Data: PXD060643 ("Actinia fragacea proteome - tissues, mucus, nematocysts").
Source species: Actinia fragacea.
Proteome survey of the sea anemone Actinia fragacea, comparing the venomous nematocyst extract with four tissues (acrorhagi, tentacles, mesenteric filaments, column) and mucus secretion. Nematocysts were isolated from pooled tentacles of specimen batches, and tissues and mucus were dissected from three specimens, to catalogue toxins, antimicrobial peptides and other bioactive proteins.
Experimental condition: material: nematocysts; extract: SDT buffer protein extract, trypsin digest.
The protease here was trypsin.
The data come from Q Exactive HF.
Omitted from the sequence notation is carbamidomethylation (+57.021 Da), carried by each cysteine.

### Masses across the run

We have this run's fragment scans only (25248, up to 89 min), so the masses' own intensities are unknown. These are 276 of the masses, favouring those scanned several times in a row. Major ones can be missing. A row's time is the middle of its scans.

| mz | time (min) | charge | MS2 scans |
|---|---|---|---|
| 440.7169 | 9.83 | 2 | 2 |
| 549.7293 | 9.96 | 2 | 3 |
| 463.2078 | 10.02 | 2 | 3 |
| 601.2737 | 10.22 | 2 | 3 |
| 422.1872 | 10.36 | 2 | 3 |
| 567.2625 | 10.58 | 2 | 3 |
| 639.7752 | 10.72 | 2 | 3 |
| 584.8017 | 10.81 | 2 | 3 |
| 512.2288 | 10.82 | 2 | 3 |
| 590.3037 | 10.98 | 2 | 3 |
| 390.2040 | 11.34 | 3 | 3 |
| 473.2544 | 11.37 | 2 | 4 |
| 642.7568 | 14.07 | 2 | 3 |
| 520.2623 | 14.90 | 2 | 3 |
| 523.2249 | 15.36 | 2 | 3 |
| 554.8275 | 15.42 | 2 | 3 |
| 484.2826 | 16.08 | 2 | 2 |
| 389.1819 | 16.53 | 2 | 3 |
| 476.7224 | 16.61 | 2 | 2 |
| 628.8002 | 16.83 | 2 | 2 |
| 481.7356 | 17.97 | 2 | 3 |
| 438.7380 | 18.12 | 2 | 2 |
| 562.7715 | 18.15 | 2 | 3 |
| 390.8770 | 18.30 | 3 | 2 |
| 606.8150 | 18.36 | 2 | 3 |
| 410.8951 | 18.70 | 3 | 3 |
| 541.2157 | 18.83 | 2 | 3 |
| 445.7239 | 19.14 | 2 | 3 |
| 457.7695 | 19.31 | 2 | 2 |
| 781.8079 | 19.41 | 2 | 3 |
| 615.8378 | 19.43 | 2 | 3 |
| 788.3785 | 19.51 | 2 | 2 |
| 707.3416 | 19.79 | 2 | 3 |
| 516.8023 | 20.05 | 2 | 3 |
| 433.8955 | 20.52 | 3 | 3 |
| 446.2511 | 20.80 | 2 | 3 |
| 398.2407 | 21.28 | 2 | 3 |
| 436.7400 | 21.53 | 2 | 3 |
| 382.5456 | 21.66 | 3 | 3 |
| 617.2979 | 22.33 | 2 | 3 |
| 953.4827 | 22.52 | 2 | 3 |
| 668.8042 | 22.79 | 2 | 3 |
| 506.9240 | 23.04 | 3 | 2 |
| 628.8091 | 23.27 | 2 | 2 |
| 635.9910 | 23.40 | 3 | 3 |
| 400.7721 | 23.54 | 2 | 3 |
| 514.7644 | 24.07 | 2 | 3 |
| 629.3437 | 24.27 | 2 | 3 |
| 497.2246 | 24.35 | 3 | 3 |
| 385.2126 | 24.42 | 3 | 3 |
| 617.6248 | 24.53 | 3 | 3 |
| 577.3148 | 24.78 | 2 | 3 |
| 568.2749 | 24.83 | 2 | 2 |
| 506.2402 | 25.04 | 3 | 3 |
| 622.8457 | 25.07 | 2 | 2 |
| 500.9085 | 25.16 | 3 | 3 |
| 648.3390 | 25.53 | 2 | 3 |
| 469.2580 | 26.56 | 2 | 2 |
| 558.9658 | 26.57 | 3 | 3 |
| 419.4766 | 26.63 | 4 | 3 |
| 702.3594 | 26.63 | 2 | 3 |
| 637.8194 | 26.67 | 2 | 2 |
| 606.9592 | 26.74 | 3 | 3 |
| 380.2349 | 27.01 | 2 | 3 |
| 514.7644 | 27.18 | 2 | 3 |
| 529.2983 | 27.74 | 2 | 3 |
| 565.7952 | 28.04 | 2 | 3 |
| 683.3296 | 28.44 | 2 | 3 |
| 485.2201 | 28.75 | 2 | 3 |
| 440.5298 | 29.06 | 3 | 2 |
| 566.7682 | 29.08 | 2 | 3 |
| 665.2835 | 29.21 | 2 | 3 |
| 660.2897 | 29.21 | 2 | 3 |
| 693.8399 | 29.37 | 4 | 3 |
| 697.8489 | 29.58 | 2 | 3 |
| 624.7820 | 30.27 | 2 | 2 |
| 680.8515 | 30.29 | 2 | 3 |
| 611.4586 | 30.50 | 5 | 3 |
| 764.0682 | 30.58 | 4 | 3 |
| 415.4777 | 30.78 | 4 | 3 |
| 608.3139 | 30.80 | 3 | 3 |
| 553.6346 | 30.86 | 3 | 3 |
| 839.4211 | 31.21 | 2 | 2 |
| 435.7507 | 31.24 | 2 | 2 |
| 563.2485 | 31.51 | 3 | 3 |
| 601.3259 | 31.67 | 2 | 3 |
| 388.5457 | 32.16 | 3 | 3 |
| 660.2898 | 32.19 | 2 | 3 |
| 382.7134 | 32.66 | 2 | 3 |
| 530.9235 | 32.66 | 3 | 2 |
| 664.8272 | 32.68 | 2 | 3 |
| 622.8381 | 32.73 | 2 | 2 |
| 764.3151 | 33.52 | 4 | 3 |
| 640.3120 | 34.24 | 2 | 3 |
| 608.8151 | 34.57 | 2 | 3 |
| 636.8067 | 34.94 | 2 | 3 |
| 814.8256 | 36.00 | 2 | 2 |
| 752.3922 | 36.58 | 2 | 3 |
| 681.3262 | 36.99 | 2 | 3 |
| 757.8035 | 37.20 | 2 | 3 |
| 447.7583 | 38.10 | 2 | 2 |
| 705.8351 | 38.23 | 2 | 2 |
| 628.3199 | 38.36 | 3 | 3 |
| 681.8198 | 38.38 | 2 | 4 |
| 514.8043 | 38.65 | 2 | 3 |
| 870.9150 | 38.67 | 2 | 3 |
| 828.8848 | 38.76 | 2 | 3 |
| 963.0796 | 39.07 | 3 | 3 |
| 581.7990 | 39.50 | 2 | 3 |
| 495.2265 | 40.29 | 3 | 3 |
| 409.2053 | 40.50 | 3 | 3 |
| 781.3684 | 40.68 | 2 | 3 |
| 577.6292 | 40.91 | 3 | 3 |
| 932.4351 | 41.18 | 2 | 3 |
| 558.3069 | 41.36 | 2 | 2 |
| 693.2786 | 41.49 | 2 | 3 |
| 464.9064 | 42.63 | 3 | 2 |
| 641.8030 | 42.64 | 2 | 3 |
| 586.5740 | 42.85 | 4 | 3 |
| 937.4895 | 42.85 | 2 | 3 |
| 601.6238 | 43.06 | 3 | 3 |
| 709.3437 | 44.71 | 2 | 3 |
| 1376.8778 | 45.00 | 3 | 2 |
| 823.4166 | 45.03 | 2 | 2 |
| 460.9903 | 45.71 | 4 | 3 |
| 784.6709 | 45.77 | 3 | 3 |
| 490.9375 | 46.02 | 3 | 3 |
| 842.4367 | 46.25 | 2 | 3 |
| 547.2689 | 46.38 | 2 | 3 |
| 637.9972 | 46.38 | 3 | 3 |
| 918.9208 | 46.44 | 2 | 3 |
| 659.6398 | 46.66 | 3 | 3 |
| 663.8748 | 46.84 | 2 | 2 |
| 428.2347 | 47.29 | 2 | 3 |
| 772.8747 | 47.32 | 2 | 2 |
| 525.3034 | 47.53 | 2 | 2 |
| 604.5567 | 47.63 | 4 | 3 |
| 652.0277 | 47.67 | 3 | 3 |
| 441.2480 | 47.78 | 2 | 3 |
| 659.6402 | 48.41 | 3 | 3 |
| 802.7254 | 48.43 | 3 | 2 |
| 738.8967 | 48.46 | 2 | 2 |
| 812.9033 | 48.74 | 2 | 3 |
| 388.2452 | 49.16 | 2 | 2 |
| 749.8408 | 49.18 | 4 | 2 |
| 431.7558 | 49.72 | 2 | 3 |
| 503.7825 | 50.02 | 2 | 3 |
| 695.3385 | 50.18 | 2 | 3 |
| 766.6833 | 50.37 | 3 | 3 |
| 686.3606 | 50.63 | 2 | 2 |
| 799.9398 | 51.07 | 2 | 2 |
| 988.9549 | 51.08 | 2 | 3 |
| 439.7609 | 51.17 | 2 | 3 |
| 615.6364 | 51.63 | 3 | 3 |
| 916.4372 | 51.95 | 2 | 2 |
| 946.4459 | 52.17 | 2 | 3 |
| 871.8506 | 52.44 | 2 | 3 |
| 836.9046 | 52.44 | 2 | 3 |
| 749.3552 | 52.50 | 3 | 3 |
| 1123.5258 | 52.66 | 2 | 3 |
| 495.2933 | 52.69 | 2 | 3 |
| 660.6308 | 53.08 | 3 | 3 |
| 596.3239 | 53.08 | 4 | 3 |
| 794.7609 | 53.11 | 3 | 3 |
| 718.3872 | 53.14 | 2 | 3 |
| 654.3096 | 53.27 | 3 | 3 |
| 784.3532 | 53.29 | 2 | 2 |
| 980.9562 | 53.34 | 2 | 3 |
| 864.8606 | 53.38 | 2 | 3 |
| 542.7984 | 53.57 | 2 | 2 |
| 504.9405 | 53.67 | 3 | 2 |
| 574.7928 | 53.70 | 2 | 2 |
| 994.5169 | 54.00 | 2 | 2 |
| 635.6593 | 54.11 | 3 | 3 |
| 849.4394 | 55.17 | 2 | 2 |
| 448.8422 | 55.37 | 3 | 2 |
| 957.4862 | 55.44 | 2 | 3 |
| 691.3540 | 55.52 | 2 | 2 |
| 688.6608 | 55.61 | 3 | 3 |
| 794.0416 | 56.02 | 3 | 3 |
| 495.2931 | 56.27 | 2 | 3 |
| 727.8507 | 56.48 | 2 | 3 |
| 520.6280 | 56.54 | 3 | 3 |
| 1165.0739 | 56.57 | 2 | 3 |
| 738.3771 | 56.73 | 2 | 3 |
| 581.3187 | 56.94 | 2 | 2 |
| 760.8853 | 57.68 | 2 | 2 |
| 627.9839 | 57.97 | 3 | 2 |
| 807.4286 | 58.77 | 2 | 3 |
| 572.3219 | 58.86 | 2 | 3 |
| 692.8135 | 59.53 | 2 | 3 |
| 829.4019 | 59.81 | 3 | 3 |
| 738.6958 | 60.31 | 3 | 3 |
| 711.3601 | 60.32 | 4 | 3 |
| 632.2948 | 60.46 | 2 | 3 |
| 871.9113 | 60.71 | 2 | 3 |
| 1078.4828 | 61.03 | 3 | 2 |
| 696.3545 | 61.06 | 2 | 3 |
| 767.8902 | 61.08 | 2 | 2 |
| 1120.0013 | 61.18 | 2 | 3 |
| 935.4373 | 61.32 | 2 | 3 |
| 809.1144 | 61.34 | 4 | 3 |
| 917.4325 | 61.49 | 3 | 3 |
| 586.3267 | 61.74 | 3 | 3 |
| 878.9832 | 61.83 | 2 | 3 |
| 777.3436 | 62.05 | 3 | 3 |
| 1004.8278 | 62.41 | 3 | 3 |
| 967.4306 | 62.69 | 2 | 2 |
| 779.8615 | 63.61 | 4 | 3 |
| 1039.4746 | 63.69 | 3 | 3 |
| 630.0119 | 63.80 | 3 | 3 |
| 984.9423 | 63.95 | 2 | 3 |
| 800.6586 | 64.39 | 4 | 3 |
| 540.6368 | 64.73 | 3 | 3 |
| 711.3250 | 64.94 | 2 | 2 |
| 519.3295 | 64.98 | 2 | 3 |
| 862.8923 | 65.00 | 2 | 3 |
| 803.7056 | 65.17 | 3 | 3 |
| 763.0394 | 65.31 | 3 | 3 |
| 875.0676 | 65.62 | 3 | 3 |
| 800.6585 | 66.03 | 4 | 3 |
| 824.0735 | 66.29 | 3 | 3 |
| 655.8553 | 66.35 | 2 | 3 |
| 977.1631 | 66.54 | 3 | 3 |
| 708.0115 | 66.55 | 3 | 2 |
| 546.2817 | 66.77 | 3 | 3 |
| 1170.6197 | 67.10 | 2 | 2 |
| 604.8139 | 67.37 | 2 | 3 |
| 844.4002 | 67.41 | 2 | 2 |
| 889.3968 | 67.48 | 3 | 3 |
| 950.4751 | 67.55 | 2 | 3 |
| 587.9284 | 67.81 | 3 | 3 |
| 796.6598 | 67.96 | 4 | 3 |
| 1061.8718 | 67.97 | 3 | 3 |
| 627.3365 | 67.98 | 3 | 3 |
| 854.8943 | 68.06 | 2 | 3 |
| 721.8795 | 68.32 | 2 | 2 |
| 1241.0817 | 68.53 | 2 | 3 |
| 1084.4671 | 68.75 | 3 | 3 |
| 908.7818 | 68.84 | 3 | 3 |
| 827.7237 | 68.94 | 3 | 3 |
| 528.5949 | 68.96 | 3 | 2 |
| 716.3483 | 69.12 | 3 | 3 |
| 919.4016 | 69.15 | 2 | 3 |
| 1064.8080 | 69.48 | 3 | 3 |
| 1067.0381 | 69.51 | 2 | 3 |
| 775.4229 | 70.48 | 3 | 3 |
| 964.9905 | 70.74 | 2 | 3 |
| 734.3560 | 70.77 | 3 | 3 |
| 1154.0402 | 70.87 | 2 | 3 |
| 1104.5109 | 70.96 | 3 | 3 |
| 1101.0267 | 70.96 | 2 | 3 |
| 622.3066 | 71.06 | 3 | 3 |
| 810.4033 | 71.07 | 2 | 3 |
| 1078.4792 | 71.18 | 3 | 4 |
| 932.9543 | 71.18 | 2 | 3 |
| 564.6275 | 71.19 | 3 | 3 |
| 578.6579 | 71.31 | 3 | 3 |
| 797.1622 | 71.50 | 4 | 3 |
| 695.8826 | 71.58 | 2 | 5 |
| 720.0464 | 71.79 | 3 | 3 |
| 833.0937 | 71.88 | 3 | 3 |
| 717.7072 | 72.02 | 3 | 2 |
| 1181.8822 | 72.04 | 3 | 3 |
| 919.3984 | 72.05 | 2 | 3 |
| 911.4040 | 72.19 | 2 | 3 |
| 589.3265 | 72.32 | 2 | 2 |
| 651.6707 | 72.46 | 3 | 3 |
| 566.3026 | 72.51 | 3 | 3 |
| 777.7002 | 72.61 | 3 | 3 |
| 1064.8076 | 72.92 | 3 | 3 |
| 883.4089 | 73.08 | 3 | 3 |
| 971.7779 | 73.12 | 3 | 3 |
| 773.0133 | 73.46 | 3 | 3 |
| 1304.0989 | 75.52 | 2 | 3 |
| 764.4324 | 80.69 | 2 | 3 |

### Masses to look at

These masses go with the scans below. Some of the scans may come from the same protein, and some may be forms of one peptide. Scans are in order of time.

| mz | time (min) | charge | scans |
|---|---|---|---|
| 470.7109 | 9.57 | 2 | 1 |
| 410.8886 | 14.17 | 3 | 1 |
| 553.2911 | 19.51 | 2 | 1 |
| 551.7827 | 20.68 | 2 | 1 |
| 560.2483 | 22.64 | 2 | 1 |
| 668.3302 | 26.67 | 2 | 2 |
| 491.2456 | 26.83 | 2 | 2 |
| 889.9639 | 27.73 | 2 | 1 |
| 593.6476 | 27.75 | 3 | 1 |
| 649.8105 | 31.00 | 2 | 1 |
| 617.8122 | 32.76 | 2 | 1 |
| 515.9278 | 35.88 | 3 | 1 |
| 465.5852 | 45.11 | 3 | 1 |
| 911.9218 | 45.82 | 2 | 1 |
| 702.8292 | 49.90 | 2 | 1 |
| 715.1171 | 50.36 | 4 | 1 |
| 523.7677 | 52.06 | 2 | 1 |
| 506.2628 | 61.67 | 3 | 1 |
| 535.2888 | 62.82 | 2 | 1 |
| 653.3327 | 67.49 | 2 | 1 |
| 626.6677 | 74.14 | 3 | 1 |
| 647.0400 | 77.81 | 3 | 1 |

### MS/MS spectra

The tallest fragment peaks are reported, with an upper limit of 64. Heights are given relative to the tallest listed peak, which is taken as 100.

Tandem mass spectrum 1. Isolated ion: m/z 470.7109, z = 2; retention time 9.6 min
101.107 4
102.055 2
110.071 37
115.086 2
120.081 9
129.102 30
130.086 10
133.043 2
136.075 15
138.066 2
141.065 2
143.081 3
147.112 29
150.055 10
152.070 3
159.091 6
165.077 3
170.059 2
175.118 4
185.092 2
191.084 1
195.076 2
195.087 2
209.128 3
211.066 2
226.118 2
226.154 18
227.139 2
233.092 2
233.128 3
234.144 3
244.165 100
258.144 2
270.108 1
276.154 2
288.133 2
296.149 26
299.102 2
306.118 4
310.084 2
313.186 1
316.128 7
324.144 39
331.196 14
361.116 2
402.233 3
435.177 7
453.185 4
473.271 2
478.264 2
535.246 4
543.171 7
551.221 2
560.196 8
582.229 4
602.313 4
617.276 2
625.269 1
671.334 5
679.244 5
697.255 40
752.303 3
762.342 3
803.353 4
Peaks accounted for: y2 = 244.165; b5 = 697.255; b2 = 324.144; Imm-H = 110.071; y1-H2O = 129.102; y1 = 147.112; a2 = 296.149; y2-H2O = 226.154; y1-NH3 = 130.086; internal WEED = 560.196; internal WE = 316.128; b3-H2O = 435.177; Imm-W = 159.091; b5-H2O = 679.244; b4 = 582.229; b3 = 453.185; y6 = 803.353; Imm-K = 101.107; internal WE-CO = 288.133; y2-NH3 = 227.139; y5 = 617.276; Imm-E = 102.055
Proposed sequence: HWEEDPK
Estimated confidence: firm
Source protein: Uncharacterized protein LOC116308967 (LOC116308967, A0A6P8J5F5, Actinia tenebrosa)

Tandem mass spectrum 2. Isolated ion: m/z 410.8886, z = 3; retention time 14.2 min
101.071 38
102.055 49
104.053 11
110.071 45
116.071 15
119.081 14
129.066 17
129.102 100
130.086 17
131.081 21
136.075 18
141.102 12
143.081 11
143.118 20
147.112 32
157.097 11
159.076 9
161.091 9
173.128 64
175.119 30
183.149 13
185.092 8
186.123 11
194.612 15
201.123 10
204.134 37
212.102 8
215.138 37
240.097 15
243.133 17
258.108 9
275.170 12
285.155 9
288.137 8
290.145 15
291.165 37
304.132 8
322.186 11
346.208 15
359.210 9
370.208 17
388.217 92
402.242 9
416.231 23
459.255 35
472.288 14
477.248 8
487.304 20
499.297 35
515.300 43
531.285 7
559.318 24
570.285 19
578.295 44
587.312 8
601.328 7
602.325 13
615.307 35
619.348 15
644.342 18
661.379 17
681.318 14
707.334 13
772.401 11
Peaks accounted for: y1-H2O = 129.102; y4 = 388.217; Imm-E = 102.055; b5 = 515.300; Imm-Q = 101.071; y2 = 204.134; y3 = 291.165; y5 = 459.255; y1 = 147.112; b4 = 416.231; a5 = 487.304; y6-NH3 = 570.285; b6 = 644.342; y4-H2O = 370.208; y1-NH3 = 130.086; y4 2+ = 194.612; Imm-M = 104.053; y2-H2O = 186.123; b7 = 772.401; y6-H2O 2+ = 285.155; b3 = 359.210; internal VMG = 288.137; y6 = 587.312
Proposed sequence: KVMGVEQAPSGK
Estimated confidence: firm
Source protein: Large ribosomal subunit protein eL28 (LOC116294972, A0A6P8HSX0, Actinia tenebrosa)

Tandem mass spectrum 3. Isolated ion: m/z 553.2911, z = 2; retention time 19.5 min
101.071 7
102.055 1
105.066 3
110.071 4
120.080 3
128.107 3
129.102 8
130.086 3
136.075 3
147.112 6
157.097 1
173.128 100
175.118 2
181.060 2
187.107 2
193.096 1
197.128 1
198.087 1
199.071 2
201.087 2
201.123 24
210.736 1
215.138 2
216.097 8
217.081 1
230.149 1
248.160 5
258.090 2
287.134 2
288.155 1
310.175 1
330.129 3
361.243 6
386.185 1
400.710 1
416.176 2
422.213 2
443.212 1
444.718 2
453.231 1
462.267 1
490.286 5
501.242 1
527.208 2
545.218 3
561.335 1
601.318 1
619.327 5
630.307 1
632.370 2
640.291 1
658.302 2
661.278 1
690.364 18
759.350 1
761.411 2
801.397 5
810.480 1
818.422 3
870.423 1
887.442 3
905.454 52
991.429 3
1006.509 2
Peaks accounted for: a2 = 173.128; y8 = 905.454; b2 = 201.123; y6 = 690.364; internal SQ = 216.097; y1-H2O = 129.102; Imm-Q = 101.071; y1 = 147.112; y3 = 361.243; y4 = 490.286; y5 = 619.327; y2 = 248.160; y7-NH3 = 801.397; y7 = 818.422; y8-H2O = 887.442; y1-NH3 = 130.086; internal AEE = 330.129; internal SQAE = 416.176; internal LT = 215.138; internal SQA = 287.134; internal AE = 201.087; y8-NH3 2+ = 444.718; internal VS = 187.107; internal AEEL = 443.212; b3 = 288.155; Imm-E = 102.055; y5-H2O = 601.318; y8 2+ = 453.231; y2-H2O = 230.149; internal SQ-H2O = 198.087; y7-H2O 2+ = 400.710; internal LT-H2O = 197.128
Proposed sequence: TVSQAEELTK
Estimated confidence: firm
Source protein: GTP:AMP phosphotransferase, mitochondrial (LOC116287965, A0A6P8H2C1, Actinia tenebrosa)

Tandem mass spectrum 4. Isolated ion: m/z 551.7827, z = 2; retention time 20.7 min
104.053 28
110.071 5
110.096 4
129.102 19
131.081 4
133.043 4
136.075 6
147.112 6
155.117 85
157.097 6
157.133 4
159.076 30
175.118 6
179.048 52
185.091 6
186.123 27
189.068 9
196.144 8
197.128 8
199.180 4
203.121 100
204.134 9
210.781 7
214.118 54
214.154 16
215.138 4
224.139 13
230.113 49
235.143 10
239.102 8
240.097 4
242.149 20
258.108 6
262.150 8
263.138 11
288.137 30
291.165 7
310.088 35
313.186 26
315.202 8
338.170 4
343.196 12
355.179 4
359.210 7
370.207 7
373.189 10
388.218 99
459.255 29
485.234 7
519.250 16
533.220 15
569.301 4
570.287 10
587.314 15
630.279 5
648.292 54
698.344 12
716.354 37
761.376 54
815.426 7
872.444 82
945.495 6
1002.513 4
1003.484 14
Compared with scan 2, this peptide measures about 128.09 Da lighter. Shared peaks include scan 2's y1, y2, y3, y4, y5 and y6. Moved by the same mass: scan 2's b4 to 288.137 (b3 here).
Peaks accounted for: a2 = 203.121; y4 = 388.218; y9 = 872.444; y7 = 716.354; b3 = 288.137; y5 = 459.255; Imm-M = 104.053; y2-H2O = 186.123; y1-H2O = 129.102; y6 = 587.314; y10 = 1003.484; y7-H2O = 698.344; y6-NH3 = 570.287; y2 = 204.134; y8 = 815.426; y3 = 291.165; y4-H2O = 370.207; y1 = 147.112; y6-H2O = 569.301
Proposed sequence: VMGVEQAPSGK
Estimated confidence: firm
Source protein: Large ribosomal subunit protein eL28 (LOC116294972, A0A6P8HSX0, Actinia tenebrosa)

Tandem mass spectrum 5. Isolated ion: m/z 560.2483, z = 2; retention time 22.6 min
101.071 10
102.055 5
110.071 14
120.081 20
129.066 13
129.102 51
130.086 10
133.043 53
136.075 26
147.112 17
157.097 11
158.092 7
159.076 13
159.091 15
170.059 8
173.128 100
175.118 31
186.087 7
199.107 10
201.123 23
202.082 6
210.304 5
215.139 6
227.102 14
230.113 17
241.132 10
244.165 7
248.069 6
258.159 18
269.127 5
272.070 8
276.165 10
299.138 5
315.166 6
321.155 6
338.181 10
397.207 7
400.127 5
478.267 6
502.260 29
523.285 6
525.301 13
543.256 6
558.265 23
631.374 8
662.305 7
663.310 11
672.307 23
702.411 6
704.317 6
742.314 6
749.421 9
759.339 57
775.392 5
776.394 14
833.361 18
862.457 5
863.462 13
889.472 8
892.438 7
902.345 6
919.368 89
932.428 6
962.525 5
Peaks accounted for: a2 = 173.128; y7 = 919.368; y6 = 759.339; Imm-C(cam) = 133.043; y1 = 175.118; Imm-Y = 136.075; b2 = 201.123; y4 = 558.265; y5 = 672.307; y2 = 338.181; y1-NH3 = 158.092; y7-NH3 = 902.345; internal CS = 248.069; internal SN = 202.082; y6-NH3 = 742.314; y2-NH3 = 321.155
Proposed sequence: SLCSNGYYR
Estimated confidence: firm
Source protein: Large ribosomal subunit protein eL28 (LOC116294972, A0A6P8HSX0, Actinia tenebrosa)

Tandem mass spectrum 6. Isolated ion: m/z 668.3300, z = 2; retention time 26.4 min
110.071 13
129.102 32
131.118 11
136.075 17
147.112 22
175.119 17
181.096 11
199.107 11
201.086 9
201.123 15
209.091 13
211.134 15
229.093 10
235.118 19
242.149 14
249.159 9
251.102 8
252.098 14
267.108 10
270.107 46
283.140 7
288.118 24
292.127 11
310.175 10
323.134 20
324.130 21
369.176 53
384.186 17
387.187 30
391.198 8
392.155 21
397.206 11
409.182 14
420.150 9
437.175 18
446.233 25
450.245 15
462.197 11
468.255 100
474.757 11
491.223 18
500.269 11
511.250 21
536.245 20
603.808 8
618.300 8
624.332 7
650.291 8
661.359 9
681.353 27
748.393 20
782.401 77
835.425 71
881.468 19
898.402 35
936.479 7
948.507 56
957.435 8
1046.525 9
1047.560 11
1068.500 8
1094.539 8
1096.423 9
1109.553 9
Peaks accounted for: y7 = 782.401; y1-H2O = 129.102; y6 = 681.353; y1 = 147.112; y4 = 511.250; b3-H2O = 323.134; b5-H2O = 536.245; y8 = 881.468; b4-H2O = 437.175; Imm-Y = 136.075; b2-H2O = 209.091; a2 = 199.107; y3 = 397.206; y2 = 310.175; y10 = 1109.553; y11 2+ = 603.808; y5 = 624.332
Proposed sequence: EPNNVTGINSYK
Estimated confidence: firm
Source protein: Large ribosomal subunit protein eL28 (LOC116294972, A0A6P8HSX0, Actinia tenebrosa)

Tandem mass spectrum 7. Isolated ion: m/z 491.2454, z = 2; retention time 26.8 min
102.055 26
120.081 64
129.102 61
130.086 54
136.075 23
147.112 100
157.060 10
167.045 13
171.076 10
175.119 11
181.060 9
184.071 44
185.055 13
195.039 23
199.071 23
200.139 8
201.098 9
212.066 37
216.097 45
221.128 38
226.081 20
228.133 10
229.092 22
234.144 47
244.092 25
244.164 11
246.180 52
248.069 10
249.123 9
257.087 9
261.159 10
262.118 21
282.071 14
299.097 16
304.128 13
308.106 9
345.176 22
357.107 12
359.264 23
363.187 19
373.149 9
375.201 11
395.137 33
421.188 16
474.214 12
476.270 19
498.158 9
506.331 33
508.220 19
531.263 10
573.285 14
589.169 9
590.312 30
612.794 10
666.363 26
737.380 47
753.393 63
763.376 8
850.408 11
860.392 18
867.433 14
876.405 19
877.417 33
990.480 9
Peaks accounted for: y1 = 147.112; Imm-F = 120.081; y6 = 753.393; y1-H2O = 129.102; y1-NH3 = 130.086; y2 = 246.180; b2-NH3 = 212.066; y4 = 506.331; internal SCF = 395.137; y5 = 666.363; y3 = 359.264; b2 = 229.092; internal SCFL = 508.220; b3-NH3 = 299.097; internal CFL = 421.188; y7 = 867.433; y7-NH3 = 850.408; a2 = 201.098
Proposed sequence: NNSCFLVK
Estimated confidence: firm
Source protein: Large ribosomal subunit protein eL28 (LOC116294972, A0A6P8HSX0, Actinia tenebrosa)

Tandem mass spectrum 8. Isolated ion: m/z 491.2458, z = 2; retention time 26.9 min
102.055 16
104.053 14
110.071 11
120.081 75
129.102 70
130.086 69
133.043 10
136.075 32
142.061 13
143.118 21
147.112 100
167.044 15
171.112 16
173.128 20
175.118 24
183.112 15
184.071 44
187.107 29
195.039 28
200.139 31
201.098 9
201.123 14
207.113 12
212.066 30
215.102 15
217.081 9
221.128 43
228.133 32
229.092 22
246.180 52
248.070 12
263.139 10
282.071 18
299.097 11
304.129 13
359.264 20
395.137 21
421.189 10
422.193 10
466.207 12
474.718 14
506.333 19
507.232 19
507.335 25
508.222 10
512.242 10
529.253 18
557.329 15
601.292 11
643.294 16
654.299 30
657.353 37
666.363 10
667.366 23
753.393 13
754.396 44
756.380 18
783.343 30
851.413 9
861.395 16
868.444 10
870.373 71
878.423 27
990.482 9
The same precursor as scan 7 and at about the same time. Shared peaks include that scan's b2, y1, y2, y3, y4, y5 and y6.
Peaks accounted for: y1 = 147.112; Imm-F = 120.081; y1-H2O = 129.102; y1-NH3 = 130.086; y2 = 246.180; b2-NH3 = 212.066; b2 = 229.092; internal SCF = 395.137; y3 = 359.264; y4 = 506.333; y6 = 753.393; b3-NH3 = 299.097; y5 = 666.363; internal SCFL = 508.222; internal CFL = 421.189; Imm-C(cam) = 133.043; a2 = 201.098
Proposed sequence: NNSCFLVK
Estimated confidence: firm
Source protein: Large ribosomal subunit protein eL28 (LOC116294972, A0A6P8HSX0, Actinia tenebrosa)

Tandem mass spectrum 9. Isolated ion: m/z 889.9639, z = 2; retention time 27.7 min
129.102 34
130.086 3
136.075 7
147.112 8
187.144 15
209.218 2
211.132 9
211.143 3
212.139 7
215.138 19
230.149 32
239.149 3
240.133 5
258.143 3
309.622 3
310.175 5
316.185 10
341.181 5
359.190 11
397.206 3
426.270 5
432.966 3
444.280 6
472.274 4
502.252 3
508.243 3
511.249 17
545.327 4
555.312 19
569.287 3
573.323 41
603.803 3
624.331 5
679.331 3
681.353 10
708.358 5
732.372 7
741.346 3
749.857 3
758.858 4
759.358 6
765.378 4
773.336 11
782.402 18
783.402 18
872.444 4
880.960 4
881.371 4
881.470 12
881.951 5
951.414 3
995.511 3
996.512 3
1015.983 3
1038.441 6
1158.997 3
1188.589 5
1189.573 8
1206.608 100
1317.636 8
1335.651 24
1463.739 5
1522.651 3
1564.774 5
Against scan 6, the neutral mass is about 443.27 Da heavier. Recurring here: that scan's y2, y3, y4, y5, y6, y7, y8 and y11 2+.
Peaks accounted for: y11 = 1206.608; b5 = 573.323; y1-H2O = 129.102; internal TK = 230.149; y12 = 1335.651; b2 = 215.138; b5-H2O = 555.312; y7 isotope = 783.402; y7 = 782.402; y4 = 511.249; a2 = 187.144; y8 = 881.470; internal TKE = 359.190; y6 = 681.353; b3 = 316.185; y1 = 147.112; y11-NH3 = 1189.573; y12-H2O = 1317.636; internal TK-H2O = 212.139; y13 2+ = 732.372; Imm-Y = 136.075; b4 = 444.280; internal KE-H2O = 240.133; internal TKE-H2O = 341.181; y5 = 624.331; y2 = 310.175; y13 = 1463.739; y11-H2O = 1188.589; b4-H2O = 426.270; y7-NH3 = 765.378; precursor-H2O 2+ = 880.960; internal LTKE = 472.274; a5 = 545.327; internal KE = 258.143; y9 isotope = 996.512; y9 = 995.511; y11 2+ = 603.803; y3 = 397.206; y1-NH3 = 130.086
Proposed sequence: TLTKEPNNVTGINSYK
Estimated confidence: firm
Source protein: Large ribosomal subunit protein eL28 (LOC116294972, A0A6P8HSX0, Actinia tenebrosa)

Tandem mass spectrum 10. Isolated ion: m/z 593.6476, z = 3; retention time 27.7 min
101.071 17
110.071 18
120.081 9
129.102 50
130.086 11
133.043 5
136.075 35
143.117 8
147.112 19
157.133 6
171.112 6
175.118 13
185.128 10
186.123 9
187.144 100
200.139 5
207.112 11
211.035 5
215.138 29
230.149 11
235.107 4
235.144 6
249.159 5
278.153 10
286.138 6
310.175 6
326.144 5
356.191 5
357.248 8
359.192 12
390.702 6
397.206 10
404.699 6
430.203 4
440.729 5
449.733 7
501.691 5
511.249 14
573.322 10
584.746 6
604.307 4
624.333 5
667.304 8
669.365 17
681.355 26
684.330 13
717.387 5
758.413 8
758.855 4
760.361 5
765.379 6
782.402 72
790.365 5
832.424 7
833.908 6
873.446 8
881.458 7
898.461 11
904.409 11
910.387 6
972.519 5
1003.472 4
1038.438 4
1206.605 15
Same neutral mass as scan 9, at another charge and at about the same time. Shared peaks include that scan's y1, y2, y3, y4, y5, y6, y7 and y11.
Peaks accounted for: a2 = 187.144; y7 = 782.402; y1-H2O = 129.102; Imm-Y = 136.075; b2 = 215.138; y6 = 681.355; y1 = 147.112; y11 = 1206.605; y4 = 511.249; internal TKE = 359.192; internal TK = 230.149; b8 = 898.461; y1-NH3 = 130.086; y3 = 397.206; b5 = 573.322; internal GI-CO = 143.117; b8 2+ = 449.733; internal GI = 171.112; y2 = 310.175; y7-NH3 = 765.379; internal PNN = 326.144; b8-H2O 2+ = 440.729; y5 = 624.333
Proposed sequence: TLTKEPNNVTGINSYK
Estimated confidence: firm
Source protein: Large ribosomal subunit protein eL28 (LOC116294972, A0A6P8HSX0, Actinia tenebrosa)

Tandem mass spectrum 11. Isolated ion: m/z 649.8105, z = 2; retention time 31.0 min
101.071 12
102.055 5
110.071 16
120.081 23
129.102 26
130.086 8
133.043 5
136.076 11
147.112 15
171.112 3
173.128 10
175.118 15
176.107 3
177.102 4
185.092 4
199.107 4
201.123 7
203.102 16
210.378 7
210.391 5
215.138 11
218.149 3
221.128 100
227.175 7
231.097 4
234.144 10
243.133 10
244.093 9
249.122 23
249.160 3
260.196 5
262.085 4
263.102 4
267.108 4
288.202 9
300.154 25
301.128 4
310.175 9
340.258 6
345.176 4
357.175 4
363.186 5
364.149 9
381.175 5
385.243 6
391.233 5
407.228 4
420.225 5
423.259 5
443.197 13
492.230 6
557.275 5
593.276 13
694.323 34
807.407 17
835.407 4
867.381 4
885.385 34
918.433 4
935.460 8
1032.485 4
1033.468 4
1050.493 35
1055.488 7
Peaks accounted for: a2 = 221.128; y9 = 1050.493; y6 = 694.323; y1-H2O = 129.102; Imm-F = 120.081; b2 = 249.122; y7 = 807.407; internal TT = 203.102; y1 = 147.112; y5 = 593.276; Imm-Q = 101.071; internal LT = 215.138; y2 = 234.144; b3 = 364.149; internal DQ = 244.093; y1-NH3 = 130.086; y8 = 935.460; y4 = 492.230; y3 = 363.186; Imm-E = 102.055; y9-H2O = 1032.485; y3-H2O = 345.176; internal TE = 231.097; internal TT-H2O = 185.092; y9-NH3 = 1033.468; internal FD = 263.102; internal DQL = 357.175
Proposed sequence: TFDQLTTEESK
Estimated confidence: firm
Source protein: Reticulocalbin-3 (LOC116296008, A0A6P8HWS6, Actinia tenebrosa)

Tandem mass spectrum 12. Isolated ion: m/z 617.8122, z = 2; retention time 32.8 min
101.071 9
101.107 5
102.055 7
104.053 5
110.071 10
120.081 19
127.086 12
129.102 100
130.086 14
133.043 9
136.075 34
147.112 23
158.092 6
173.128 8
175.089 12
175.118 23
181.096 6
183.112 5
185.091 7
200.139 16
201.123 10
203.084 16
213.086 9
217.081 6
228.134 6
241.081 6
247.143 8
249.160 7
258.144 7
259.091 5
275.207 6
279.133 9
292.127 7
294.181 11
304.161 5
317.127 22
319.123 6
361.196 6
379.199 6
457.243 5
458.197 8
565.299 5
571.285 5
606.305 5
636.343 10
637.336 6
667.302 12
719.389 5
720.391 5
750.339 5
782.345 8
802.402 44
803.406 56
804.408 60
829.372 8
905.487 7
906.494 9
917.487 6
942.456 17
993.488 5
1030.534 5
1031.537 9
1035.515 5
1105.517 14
Peaks accounted for: y1-H2O = 129.102; Imm-Y = 136.075; y1 = 147.112; Imm-F = 120.081; y7 = 942.456; y8 = 1105.517; y1-NH3 = 130.086; y2 = 294.181; y6 = 829.372; Imm-E = 102.055; y4 = 571.285; y3 = 457.243; a1 = 101.107
Proposed sequence: KYLEENYFK picked at isotope +1
Estimated confidence: firm
Source protein: GTP:AMP phosphotransferase, mitochondrial (LOC116287965, A0A6P8H2C1, Actinia tenebrosa)

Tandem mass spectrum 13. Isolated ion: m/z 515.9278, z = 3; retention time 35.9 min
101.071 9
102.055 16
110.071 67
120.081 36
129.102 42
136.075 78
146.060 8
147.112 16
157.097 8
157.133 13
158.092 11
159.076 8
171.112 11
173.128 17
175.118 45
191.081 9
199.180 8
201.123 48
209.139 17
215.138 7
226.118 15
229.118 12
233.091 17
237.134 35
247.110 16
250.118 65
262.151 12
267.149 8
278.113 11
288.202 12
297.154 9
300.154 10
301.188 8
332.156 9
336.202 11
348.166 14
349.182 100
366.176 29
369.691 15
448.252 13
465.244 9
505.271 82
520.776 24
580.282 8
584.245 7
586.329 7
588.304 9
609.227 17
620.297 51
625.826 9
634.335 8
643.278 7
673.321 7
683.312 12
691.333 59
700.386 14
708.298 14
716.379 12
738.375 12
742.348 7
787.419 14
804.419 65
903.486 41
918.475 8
Peaks accounted for: y3 = 349.182; y5 = 505.271; Imm-Y = 136.075; Imm-H = 110.071; a2 = 250.118; y8 = 804.419; y7 = 691.333; y6 = 620.297; internal EV-CO = 201.123; y1 = 175.118; internal GV-CO = 129.102; y9 = 903.486; internal VH = 237.134; internal EVH = 366.176; y10 2+ = 520.776; internal VH-CO = 209.139; Imm-E = 102.055; internal EVH-H2O = 348.166; y4 = 448.252; internal EV = 229.118; y2 = 262.151; b2 = 278.113; internal VHV = 336.202; y1-NH3 = 158.092; internal LAD = 300.154; y3-NH3 = 332.156; y12-H2O 2+ = 625.826; internal EVHV = 465.244; internal GV = 157.097; b5 = 643.278; y7-H2O = 673.321; b6 = 742.348
Proposed sequence: NYEVHVLADGVSSR
Estimated confidence: firm
Source protein: Isochorismatase domain-containing protein 1-like (LOC116298467, A0A6P8I4K3, Actinia tenebrosa)

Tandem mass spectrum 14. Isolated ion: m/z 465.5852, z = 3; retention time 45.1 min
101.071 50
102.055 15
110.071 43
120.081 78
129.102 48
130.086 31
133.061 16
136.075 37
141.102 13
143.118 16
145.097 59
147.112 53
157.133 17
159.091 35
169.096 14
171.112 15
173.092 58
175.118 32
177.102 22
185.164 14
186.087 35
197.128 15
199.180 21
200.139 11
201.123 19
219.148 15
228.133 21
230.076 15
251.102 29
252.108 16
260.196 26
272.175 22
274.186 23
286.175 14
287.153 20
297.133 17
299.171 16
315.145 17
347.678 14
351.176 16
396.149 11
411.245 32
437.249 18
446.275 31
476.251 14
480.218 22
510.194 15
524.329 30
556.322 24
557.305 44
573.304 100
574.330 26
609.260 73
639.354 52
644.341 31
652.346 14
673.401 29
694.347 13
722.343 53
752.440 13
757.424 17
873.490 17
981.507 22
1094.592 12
Peaks accounted for: b5 = 609.260; b6 = 722.343; y1 = 147.112; Imm-Q = 101.071; y1-H2O = 129.102; y4-NH3 = 557.305; Imm-H = 110.071; Imm-W = 159.091; y1-NH3 = 130.086; y3 = 446.275; y5 = 673.401; y4 = 574.330; y2 = 260.196; y4-H2O = 556.322; b4 = 480.218; b3 = 351.176; internal NHEE = 510.194; Imm-E = 102.055; a6 = 694.347; internal HEE = 396.149
Proposed sequence: VNHEELVQWIK
Estimated confidence: firm
Source protein: Reticulocalbin-3 (LOC116296008, A0A6P8HWS6, Actinia tenebrosa)

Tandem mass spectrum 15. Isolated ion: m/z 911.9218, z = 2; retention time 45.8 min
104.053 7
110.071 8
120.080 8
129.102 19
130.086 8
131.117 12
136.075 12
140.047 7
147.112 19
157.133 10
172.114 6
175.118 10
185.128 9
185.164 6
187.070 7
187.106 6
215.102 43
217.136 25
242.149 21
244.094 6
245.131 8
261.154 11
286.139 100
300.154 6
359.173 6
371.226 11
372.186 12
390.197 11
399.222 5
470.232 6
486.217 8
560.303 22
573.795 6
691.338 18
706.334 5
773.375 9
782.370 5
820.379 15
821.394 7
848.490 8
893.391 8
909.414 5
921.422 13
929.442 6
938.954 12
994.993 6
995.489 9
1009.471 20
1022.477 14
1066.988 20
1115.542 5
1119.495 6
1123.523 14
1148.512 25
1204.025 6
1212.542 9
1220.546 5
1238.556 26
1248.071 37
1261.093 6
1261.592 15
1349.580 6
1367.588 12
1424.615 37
Peaks accounted for: b3 = 286.139; b2 = 215.102; y13 = 1424.615; y11 = 1238.556; y5 = 560.303; internal ALG = 242.149; y1-H2O = 129.102; y1 = 147.112; y6 = 691.338; y7 = 820.379; y10 = 1123.523; y9 = 1022.477; y8 = 921.422; y12 = 1367.588; y3-H2O = 372.186; y3 = 390.197; y2 = 261.154; a4 = 371.226; internal AL-CO = 157.133; internal AL = 185.128; y1-NH3 = 130.086; internal DA = 187.070; Imm-M = 104.053; internal EN = 244.094; a2 = 187.106; y12-H2O = 1349.580; internal DAL = 300.154; y11-H2O = 1220.546; b4 = 399.222
Proposed sequence: VDALGEDTTTEMGIENK
Estimated confidence: firm
Source protein: Nucleolar protein 58 (LOC116295942, A0A6P8HWL4, Actinia tenebrosa)

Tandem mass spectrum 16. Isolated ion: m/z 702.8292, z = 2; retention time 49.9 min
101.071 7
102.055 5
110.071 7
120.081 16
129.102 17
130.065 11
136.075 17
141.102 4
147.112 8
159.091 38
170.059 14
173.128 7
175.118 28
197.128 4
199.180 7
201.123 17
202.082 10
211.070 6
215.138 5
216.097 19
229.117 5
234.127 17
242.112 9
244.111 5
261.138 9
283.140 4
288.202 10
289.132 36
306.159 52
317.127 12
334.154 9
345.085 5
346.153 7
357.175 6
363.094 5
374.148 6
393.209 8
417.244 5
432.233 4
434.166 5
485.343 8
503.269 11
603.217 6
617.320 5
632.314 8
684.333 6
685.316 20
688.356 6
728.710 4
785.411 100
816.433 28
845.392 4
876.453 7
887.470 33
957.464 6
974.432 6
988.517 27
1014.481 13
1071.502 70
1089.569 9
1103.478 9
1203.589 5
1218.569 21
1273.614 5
Peaks accounted for: y7 = 785.411; y11 = 1071.502; a2 = 306.159; Imm-W = 159.091; y1 = 175.118; y12 = 1218.569; Imm-F = 120.081; y10 = 1014.481; y2 = 288.202; b2 = 334.154; y7 2+ = 393.209; y9 = 957.464; y6 = 688.356; Imm-E = 102.055; y5 = 617.320; y3 = 417.244
Proposed sequence: WFGGGDPAAEEIR
Estimated confidence: firm
Source protein: Uncharacterized protein LOC116308967 (LOC116308967, A0A6P8J5F5, Actinia tenebrosa)

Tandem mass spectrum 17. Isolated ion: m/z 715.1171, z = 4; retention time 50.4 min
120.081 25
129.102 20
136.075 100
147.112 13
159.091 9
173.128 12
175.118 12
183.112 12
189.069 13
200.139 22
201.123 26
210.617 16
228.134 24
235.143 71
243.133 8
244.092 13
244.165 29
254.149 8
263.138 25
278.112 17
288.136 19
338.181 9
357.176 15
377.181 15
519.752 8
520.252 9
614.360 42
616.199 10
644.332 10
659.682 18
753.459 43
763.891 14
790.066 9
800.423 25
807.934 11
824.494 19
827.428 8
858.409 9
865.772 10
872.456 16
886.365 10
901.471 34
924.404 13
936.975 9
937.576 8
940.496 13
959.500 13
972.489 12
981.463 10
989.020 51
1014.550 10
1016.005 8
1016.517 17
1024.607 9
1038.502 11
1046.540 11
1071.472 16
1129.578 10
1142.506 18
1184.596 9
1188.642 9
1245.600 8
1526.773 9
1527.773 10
Peaks accounted for: Imm-Y = 136.075; a2 = 235.143; y18 2+ = 989.020; y5 = 614.360; y8 = 901.471; Imm-F = 120.081; y7 = 800.423; b2 = 263.138; internal NL = 228.134; internal NL-CO = 200.139; y18 3+ = 659.682; internal YN = 278.112; internal NLE = 357.176; b3 = 377.181; y14 2+ = 763.891; y17 2+ = 940.496; y1 = 175.118; y19 2+ = 1046.540; y14 isotope = 1527.773; y23 3+ = 865.772; y10 = 1129.578; y9 = 1014.550; y14 = 1526.773; y21 3+ = 790.066; y21 2+ = 1184.596; internal LE = 243.133
Proposed sequence: VYNLEFN[Deamidated]PPKQPGKDDITGEPLTQR
Estimated confidence: fair
Not ruled out: VYNLEFNPPKQPGKDDITGEPLTQR picked at isotope +1 (speculative)
The 1 Da shift has two readings: isotope or deamidation.
Source protein: GTP:AMP phosphotransferase, mitochondrial (LOC116287965, A0A6P8H2C1, Actinia tenebrosa)

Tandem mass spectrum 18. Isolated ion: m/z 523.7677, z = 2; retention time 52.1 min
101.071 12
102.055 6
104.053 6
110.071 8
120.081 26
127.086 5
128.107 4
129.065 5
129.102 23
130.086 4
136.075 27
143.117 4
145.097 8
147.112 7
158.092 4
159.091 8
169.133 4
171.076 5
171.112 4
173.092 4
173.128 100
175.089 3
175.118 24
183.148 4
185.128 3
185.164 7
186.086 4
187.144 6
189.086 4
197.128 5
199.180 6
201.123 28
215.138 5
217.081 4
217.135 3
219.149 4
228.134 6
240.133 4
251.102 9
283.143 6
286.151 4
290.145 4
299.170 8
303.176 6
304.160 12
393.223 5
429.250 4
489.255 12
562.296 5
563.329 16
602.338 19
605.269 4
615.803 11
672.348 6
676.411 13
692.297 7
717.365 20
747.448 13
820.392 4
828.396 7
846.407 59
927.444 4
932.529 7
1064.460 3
Peaks accounted for: nothing assigned
Proposed sequence: not identified

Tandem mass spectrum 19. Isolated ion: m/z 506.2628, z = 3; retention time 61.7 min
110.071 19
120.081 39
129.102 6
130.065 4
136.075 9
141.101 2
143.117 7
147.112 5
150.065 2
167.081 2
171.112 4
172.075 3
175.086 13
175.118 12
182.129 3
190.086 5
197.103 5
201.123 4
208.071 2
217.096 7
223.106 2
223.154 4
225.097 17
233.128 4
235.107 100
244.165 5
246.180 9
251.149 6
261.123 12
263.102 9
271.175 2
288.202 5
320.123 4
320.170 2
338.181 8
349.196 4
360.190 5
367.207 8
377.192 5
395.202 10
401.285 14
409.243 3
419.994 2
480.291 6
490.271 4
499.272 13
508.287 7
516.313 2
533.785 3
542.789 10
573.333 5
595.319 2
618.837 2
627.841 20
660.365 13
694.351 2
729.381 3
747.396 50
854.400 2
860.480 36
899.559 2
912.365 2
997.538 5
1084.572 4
Peaks accounted for: a2 = 235.107; y7 = 747.396; Imm-F = 120.081; y8 = 860.480; y12 2+ = 627.841; Imm-H = 110.071; internal SH = 225.097; y3 = 401.285; y9 2+ = 499.272; y6 = 660.365; y1 = 175.118; internal GLSH = 395.202; y10 2+ = 542.789; b2 = 263.102; internal LSH = 338.181; internal GL-CO = 143.117; internal HL = 251.149; y5 = 573.333; y9 = 997.538; internal SH-CO = 197.103; y2 = 288.202; internal LS = 201.123; internal GL = 171.112; y10 = 1084.572; b3 = 320.123; internal HL-CO = 223.154; y9-H2O 2+ = 490.271; y7-H2O = 729.381; y10-H2O 2+ = 533.785; y12-H2O 2+ = 618.837; y2-NH3 = 271.175; y4 = 516.313; internal LSH-H2O = 320.170
Proposed sequence: DFGLSHLSSGDLLR
Estimated confidence: firm
Source protein: GTP:AMP phosphotransferase, mitochondrial (LOC116287965, A0A6P8H2C1, Actinia tenebrosa)

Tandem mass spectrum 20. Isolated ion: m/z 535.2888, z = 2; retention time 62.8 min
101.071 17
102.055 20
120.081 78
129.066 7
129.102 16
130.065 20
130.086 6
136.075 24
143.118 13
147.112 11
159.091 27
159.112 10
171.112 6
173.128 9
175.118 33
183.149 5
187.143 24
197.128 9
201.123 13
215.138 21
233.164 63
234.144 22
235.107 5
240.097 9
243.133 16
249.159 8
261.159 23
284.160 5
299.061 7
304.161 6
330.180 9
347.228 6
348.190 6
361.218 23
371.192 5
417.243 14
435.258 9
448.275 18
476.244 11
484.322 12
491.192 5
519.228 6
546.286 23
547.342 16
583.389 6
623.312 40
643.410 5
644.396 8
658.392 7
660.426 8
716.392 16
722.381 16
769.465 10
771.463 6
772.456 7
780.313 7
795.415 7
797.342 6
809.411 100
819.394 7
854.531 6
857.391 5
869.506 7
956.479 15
Peaks accounted for: y7 = 809.411; Imm-F = 120.081; a2 = 233.164; y5 = 623.312; y1 = 175.118; b2 = 261.159; y3 = 361.218; y6 = 722.381; y8 = 956.479; y4 = 476.244; b3-H2O = 330.180; b3 = 348.190; internal FS = 235.107
Proposed sequence: LFSVFDVSR
Estimated confidence: firm
Source protein: Uncharacterized protein LOC116294065 (LOC116294065, A0A6P8HXQ8, Actinia tenebrosa)
Probable second peptide in the scan: LEQQWEQLVTISK (3+, m/z 534.62): y1 = 147.112; y2 = 234.144; b2 = 243.133; y3 = 347.228; b3 = 371.192; y4 = 448.275; y5 = 547.342; y6 = 660.426

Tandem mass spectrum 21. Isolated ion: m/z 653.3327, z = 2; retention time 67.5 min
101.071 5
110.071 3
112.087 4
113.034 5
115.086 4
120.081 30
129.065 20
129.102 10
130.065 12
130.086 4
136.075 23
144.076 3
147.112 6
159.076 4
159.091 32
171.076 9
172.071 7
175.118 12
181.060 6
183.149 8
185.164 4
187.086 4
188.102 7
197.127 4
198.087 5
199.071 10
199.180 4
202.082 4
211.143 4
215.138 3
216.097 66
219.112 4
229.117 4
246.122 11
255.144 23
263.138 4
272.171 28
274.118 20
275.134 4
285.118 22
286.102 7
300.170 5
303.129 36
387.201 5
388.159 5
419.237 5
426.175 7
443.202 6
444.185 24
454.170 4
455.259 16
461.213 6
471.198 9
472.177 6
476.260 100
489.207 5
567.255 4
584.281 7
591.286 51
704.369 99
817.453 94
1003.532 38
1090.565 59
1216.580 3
Peaks accounted for: y4 = 476.260; y6 = 704.369; y7 = 817.453; b2 = 216.097; y9 = 1090.565; y5 = 591.286; y8 = 1003.532; b3 = 303.129; Imm-W = 159.091; Imm-F = 120.081; y2 = 272.171; y2-NH3 = 255.144; b3-H2O = 285.118; internal SW = 274.118; y1 = 175.118; internal SW-CO = 246.122; b2-NH3 = 199.071; b4-H2O = 471.198; a2 = 188.102; b3-NH3 = 286.102; b5-H2O = 584.281; b4-NH3 = 472.177; a4 = 461.213; internal SWL = 387.201; internal NSW = 388.159; b2-H2O = 198.087; b4 = 489.207; internal WL = 300.170; y3 = 419.237; internal NS = 202.082; a3 = 275.134; internal LD = 229.117; Imm-R-NH3 = 112.087
Proposed sequence: TNSWLLDGFPR
Estimated confidence: firm
Source protein: GTP:AMP phosphotransferase, mitochondrial (LOC116287965, A0A6P8H2C1, Actinia tenebrosa)

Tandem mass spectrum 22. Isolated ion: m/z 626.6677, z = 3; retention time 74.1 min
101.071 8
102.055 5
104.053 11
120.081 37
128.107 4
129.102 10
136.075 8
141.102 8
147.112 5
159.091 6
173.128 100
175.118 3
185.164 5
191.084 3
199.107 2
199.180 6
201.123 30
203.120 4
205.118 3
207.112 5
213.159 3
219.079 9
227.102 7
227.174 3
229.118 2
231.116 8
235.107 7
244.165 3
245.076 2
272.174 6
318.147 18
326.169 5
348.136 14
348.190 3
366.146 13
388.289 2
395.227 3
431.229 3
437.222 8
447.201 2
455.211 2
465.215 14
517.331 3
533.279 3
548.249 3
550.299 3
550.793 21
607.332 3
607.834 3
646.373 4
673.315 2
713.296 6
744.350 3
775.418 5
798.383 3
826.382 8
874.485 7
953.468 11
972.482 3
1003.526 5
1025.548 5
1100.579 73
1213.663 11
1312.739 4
Peaks accounted for: a2 = 173.128; y9 = 1100.579; Imm-F = 120.081; b2 = 201.123; y9 2+ = 550.793; internal SMV = 318.147; internal VFSM = 465.215; internal FSM-H2O = 348.136; internal FSM = 366.146; y10 = 1213.663; Imm-M = 104.053; y1-H2O = 129.102; internal SM = 219.079; internal MV = 231.116; internal FS = 235.107; internal PE = 227.102; y7 = 874.485; internal PEVEEE = 713.296; y1 = 147.112; internal FS-CO = 207.112; internal VI-CO = 185.164; internal PEV = 326.169; Imm-E = 102.055; y8 = 1003.526; y6 = 775.418; y11 = 1312.739; internal MV-CO = 203.120; y5 = 646.373; internal VI = 213.159; b3 = 348.190; y10 2+ isotope = 607.834; internal SMVI = 431.229; b5-H2O = 548.249; y10 2+ = 607.332; y4 = 517.331; internal SM-CO = 191.084; internal PEVE = 455.211; internal PE-CO = 199.107; y3 = 388.289; internal EV = 229.118
Proposed sequence: TVFSMVIPEVEEELKK
Estimated confidence: firm
Source protein: Isochorismatase domain-containing protein 1-like (LOC116298467, A0A6P8I4K3, Actinia tenebrosa)

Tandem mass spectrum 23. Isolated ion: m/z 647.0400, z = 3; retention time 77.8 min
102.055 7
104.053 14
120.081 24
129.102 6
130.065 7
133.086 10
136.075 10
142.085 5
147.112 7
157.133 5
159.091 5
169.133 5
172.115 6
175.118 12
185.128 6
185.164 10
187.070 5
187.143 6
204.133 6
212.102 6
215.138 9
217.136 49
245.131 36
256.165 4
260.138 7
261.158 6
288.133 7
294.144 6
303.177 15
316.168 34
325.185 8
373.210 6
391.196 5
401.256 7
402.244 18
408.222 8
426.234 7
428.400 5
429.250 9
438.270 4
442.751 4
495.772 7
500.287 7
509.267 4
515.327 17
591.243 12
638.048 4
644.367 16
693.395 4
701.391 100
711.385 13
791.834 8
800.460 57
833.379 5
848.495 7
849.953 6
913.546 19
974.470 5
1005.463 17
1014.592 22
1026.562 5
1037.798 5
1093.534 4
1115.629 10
Peaks accounted for: y7 = 701.391; y8 = 800.460; a2 = 217.136; b2 = 245.131; b3 = 316.168; y10 = 1014.592; y9 = 913.546; y4 = 402.244; y5 = 515.327; y6 = 644.367; y3 = 303.177; Imm-M = 104.053; b7 = 711.385; y1 = 175.118; y11 = 1115.629; internal LT = 215.138; b4 = 429.250; internal PNL = 325.185; internal PNLT = 426.234; b5 = 500.287; Imm-E = 102.055; a4 = 401.256; internal PN = 212.102; internal LT-CO = 187.143; internal LA = 185.128; internal LA-CO = 157.133; b10 = 1026.562; internal GE = 187.070; internal AIA = 256.165
Proposed sequence: MLAIAPNLTTLVGELVGAR
Estimated confidence: firm
Source protein: Nucleolar protein 58 (LOC116295942, A0A6P8HWL4, Actinia tenebrosa)

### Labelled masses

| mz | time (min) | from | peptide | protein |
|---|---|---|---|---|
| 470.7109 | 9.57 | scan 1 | HWEEDPK | Uncharacterized protein LOC116308967 (A0A6P8J5F5) |
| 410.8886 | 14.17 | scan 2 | KVMGVEQAPSGK | Large ribosomal subunit protein eL28 (A0A6P8HSX0) |
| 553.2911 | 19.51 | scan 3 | TVSQAEELTK | GTP:AMP phosphotransferase, mitochondrial (A0A6P8H2C1) |
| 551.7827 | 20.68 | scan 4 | VMGVEQAPSGK | Large ribosomal subunit protein eL28 (A0A6P8HSX0) |
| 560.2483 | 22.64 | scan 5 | SLCSNGYYR | Large ribosomal subunit protein eL28 (A0A6P8HSX0) |
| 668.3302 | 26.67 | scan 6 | EPNNVTGINSYK | Large ribosomal subunit protein eL28 (A0A6P8HSX0) |
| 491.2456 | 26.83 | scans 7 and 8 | NNSCFLVK | Large ribosomal subunit protein eL28 (A0A6P8HSX0) |
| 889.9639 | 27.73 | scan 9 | TLTKEPNNVTGINSYK | Large ribosomal subunit protein eL28 (A0A6P8HSX0) |
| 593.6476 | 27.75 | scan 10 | TLTKEPNNVTGINSYK | Large ribosomal subunit protein eL28 (A0A6P8HSX0) |
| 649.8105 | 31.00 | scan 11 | TFDQLTTEESK | Reticulocalbin-3 (A0A6P8HWS6) |
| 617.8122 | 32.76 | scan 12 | KYLEENYFK picked at isotope +1 | GTP:AMP phosphotransferase, mitochondrial (A0A6P8H2C1) |
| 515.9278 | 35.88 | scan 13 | NYEVHVLADGVSSR | Isochorismatase domain-containing protein 1-like (A0A6P8I4K3) |
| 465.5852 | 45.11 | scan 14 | VNHEELVQWIK | Reticulocalbin-3 (A0A6P8HWS6) |
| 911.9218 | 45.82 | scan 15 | VDALGEDTTTEMGIENK | Nucleolar protein 58 (A0A6P8HWL4) |
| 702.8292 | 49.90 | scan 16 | WFGGGDPAAEEIR | Uncharacterized protein LOC116308967 (A0A6P8J5F5) |
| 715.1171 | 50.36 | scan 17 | VYNLEFN[Deamidated]PPKQPGKDDITGEPLTQR (uncertain) | GTP:AMP phosphotransferase, mitochondrial (A0A6P8H2C1) |
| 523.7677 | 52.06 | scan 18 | unknown | - |
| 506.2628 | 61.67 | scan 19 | DFGLSHLSSGDLLR | GTP:AMP phosphotransferase, mitochondrial (A0A6P8H2C1) |
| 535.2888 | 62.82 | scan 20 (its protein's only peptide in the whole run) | LFSVFDVSR | Uncharacterized protein LOC116294065 (A0A6P8HXQ8) (rests on one peptide) |
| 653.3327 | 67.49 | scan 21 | TNSWLLDGFPR | GTP:AMP phosphotransferase, mitochondrial (A0A6P8H2C1) |
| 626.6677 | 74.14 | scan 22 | TVFSMVIPEVEEELKK | Isochorismatase domain-containing protein 1-like (A0A6P8I4K3) |
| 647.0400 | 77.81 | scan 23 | MLAIAPNLTTLVGELVGAR | Nucleolar protein 58 (A0A6P8HWL4) |

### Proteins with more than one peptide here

- Scans 1 and 16: 2 peptides of Uncharacterized protein LOC116308967 (LOC116308967, A0A6P8J5F5, Actinia tenebrosa). These scans cover residues 25-37 and 54-60 of its 200 residues.
- Scans 2, 4, 5, 6, 7, 8, 9 and 10: 6 peptides of Large ribosomal subunit protein eL28 (LOC116294972, A0A6P8HSX0, Actinia tenebrosa). These scans cover residues 12-19, 24-39, 47-58 and 96-104 of its 138 residues.
- Scans 3, 12, 17, 19 and 21: 5 peptides of GTP:AMP phosphotransferase, mitochondrial (LOC116287965, A0A6P8H2C1, Actinia tenebrosa). These scans cover residues 56-69, 109-129, 162-186 and 235-243 of its 245 residues.
- Scans 11 and 14: 2 peptides of Reticulocalbin-3 (LOC116296008, A0A6P8HWS6, Actinia tenebrosa). These scans cover residues 63-73 and 91-101 of its 337 residues.
- Scans 13 and 22: 2 peptides of Isochorismatase domain-containing protein 1-like (LOC116298467, A0A6P8I4K3, Actinia tenebrosa). These scans cover residues 82-97 and 126-139 of its 197 residues.
- Scans 15 and 23: 2 peptides of Nucleolar protein 58 (LOC116295942, A0A6P8HWL4, Actinia tenebrosa). These scans cover residues 280-298 and 373-389 of its 523 residues.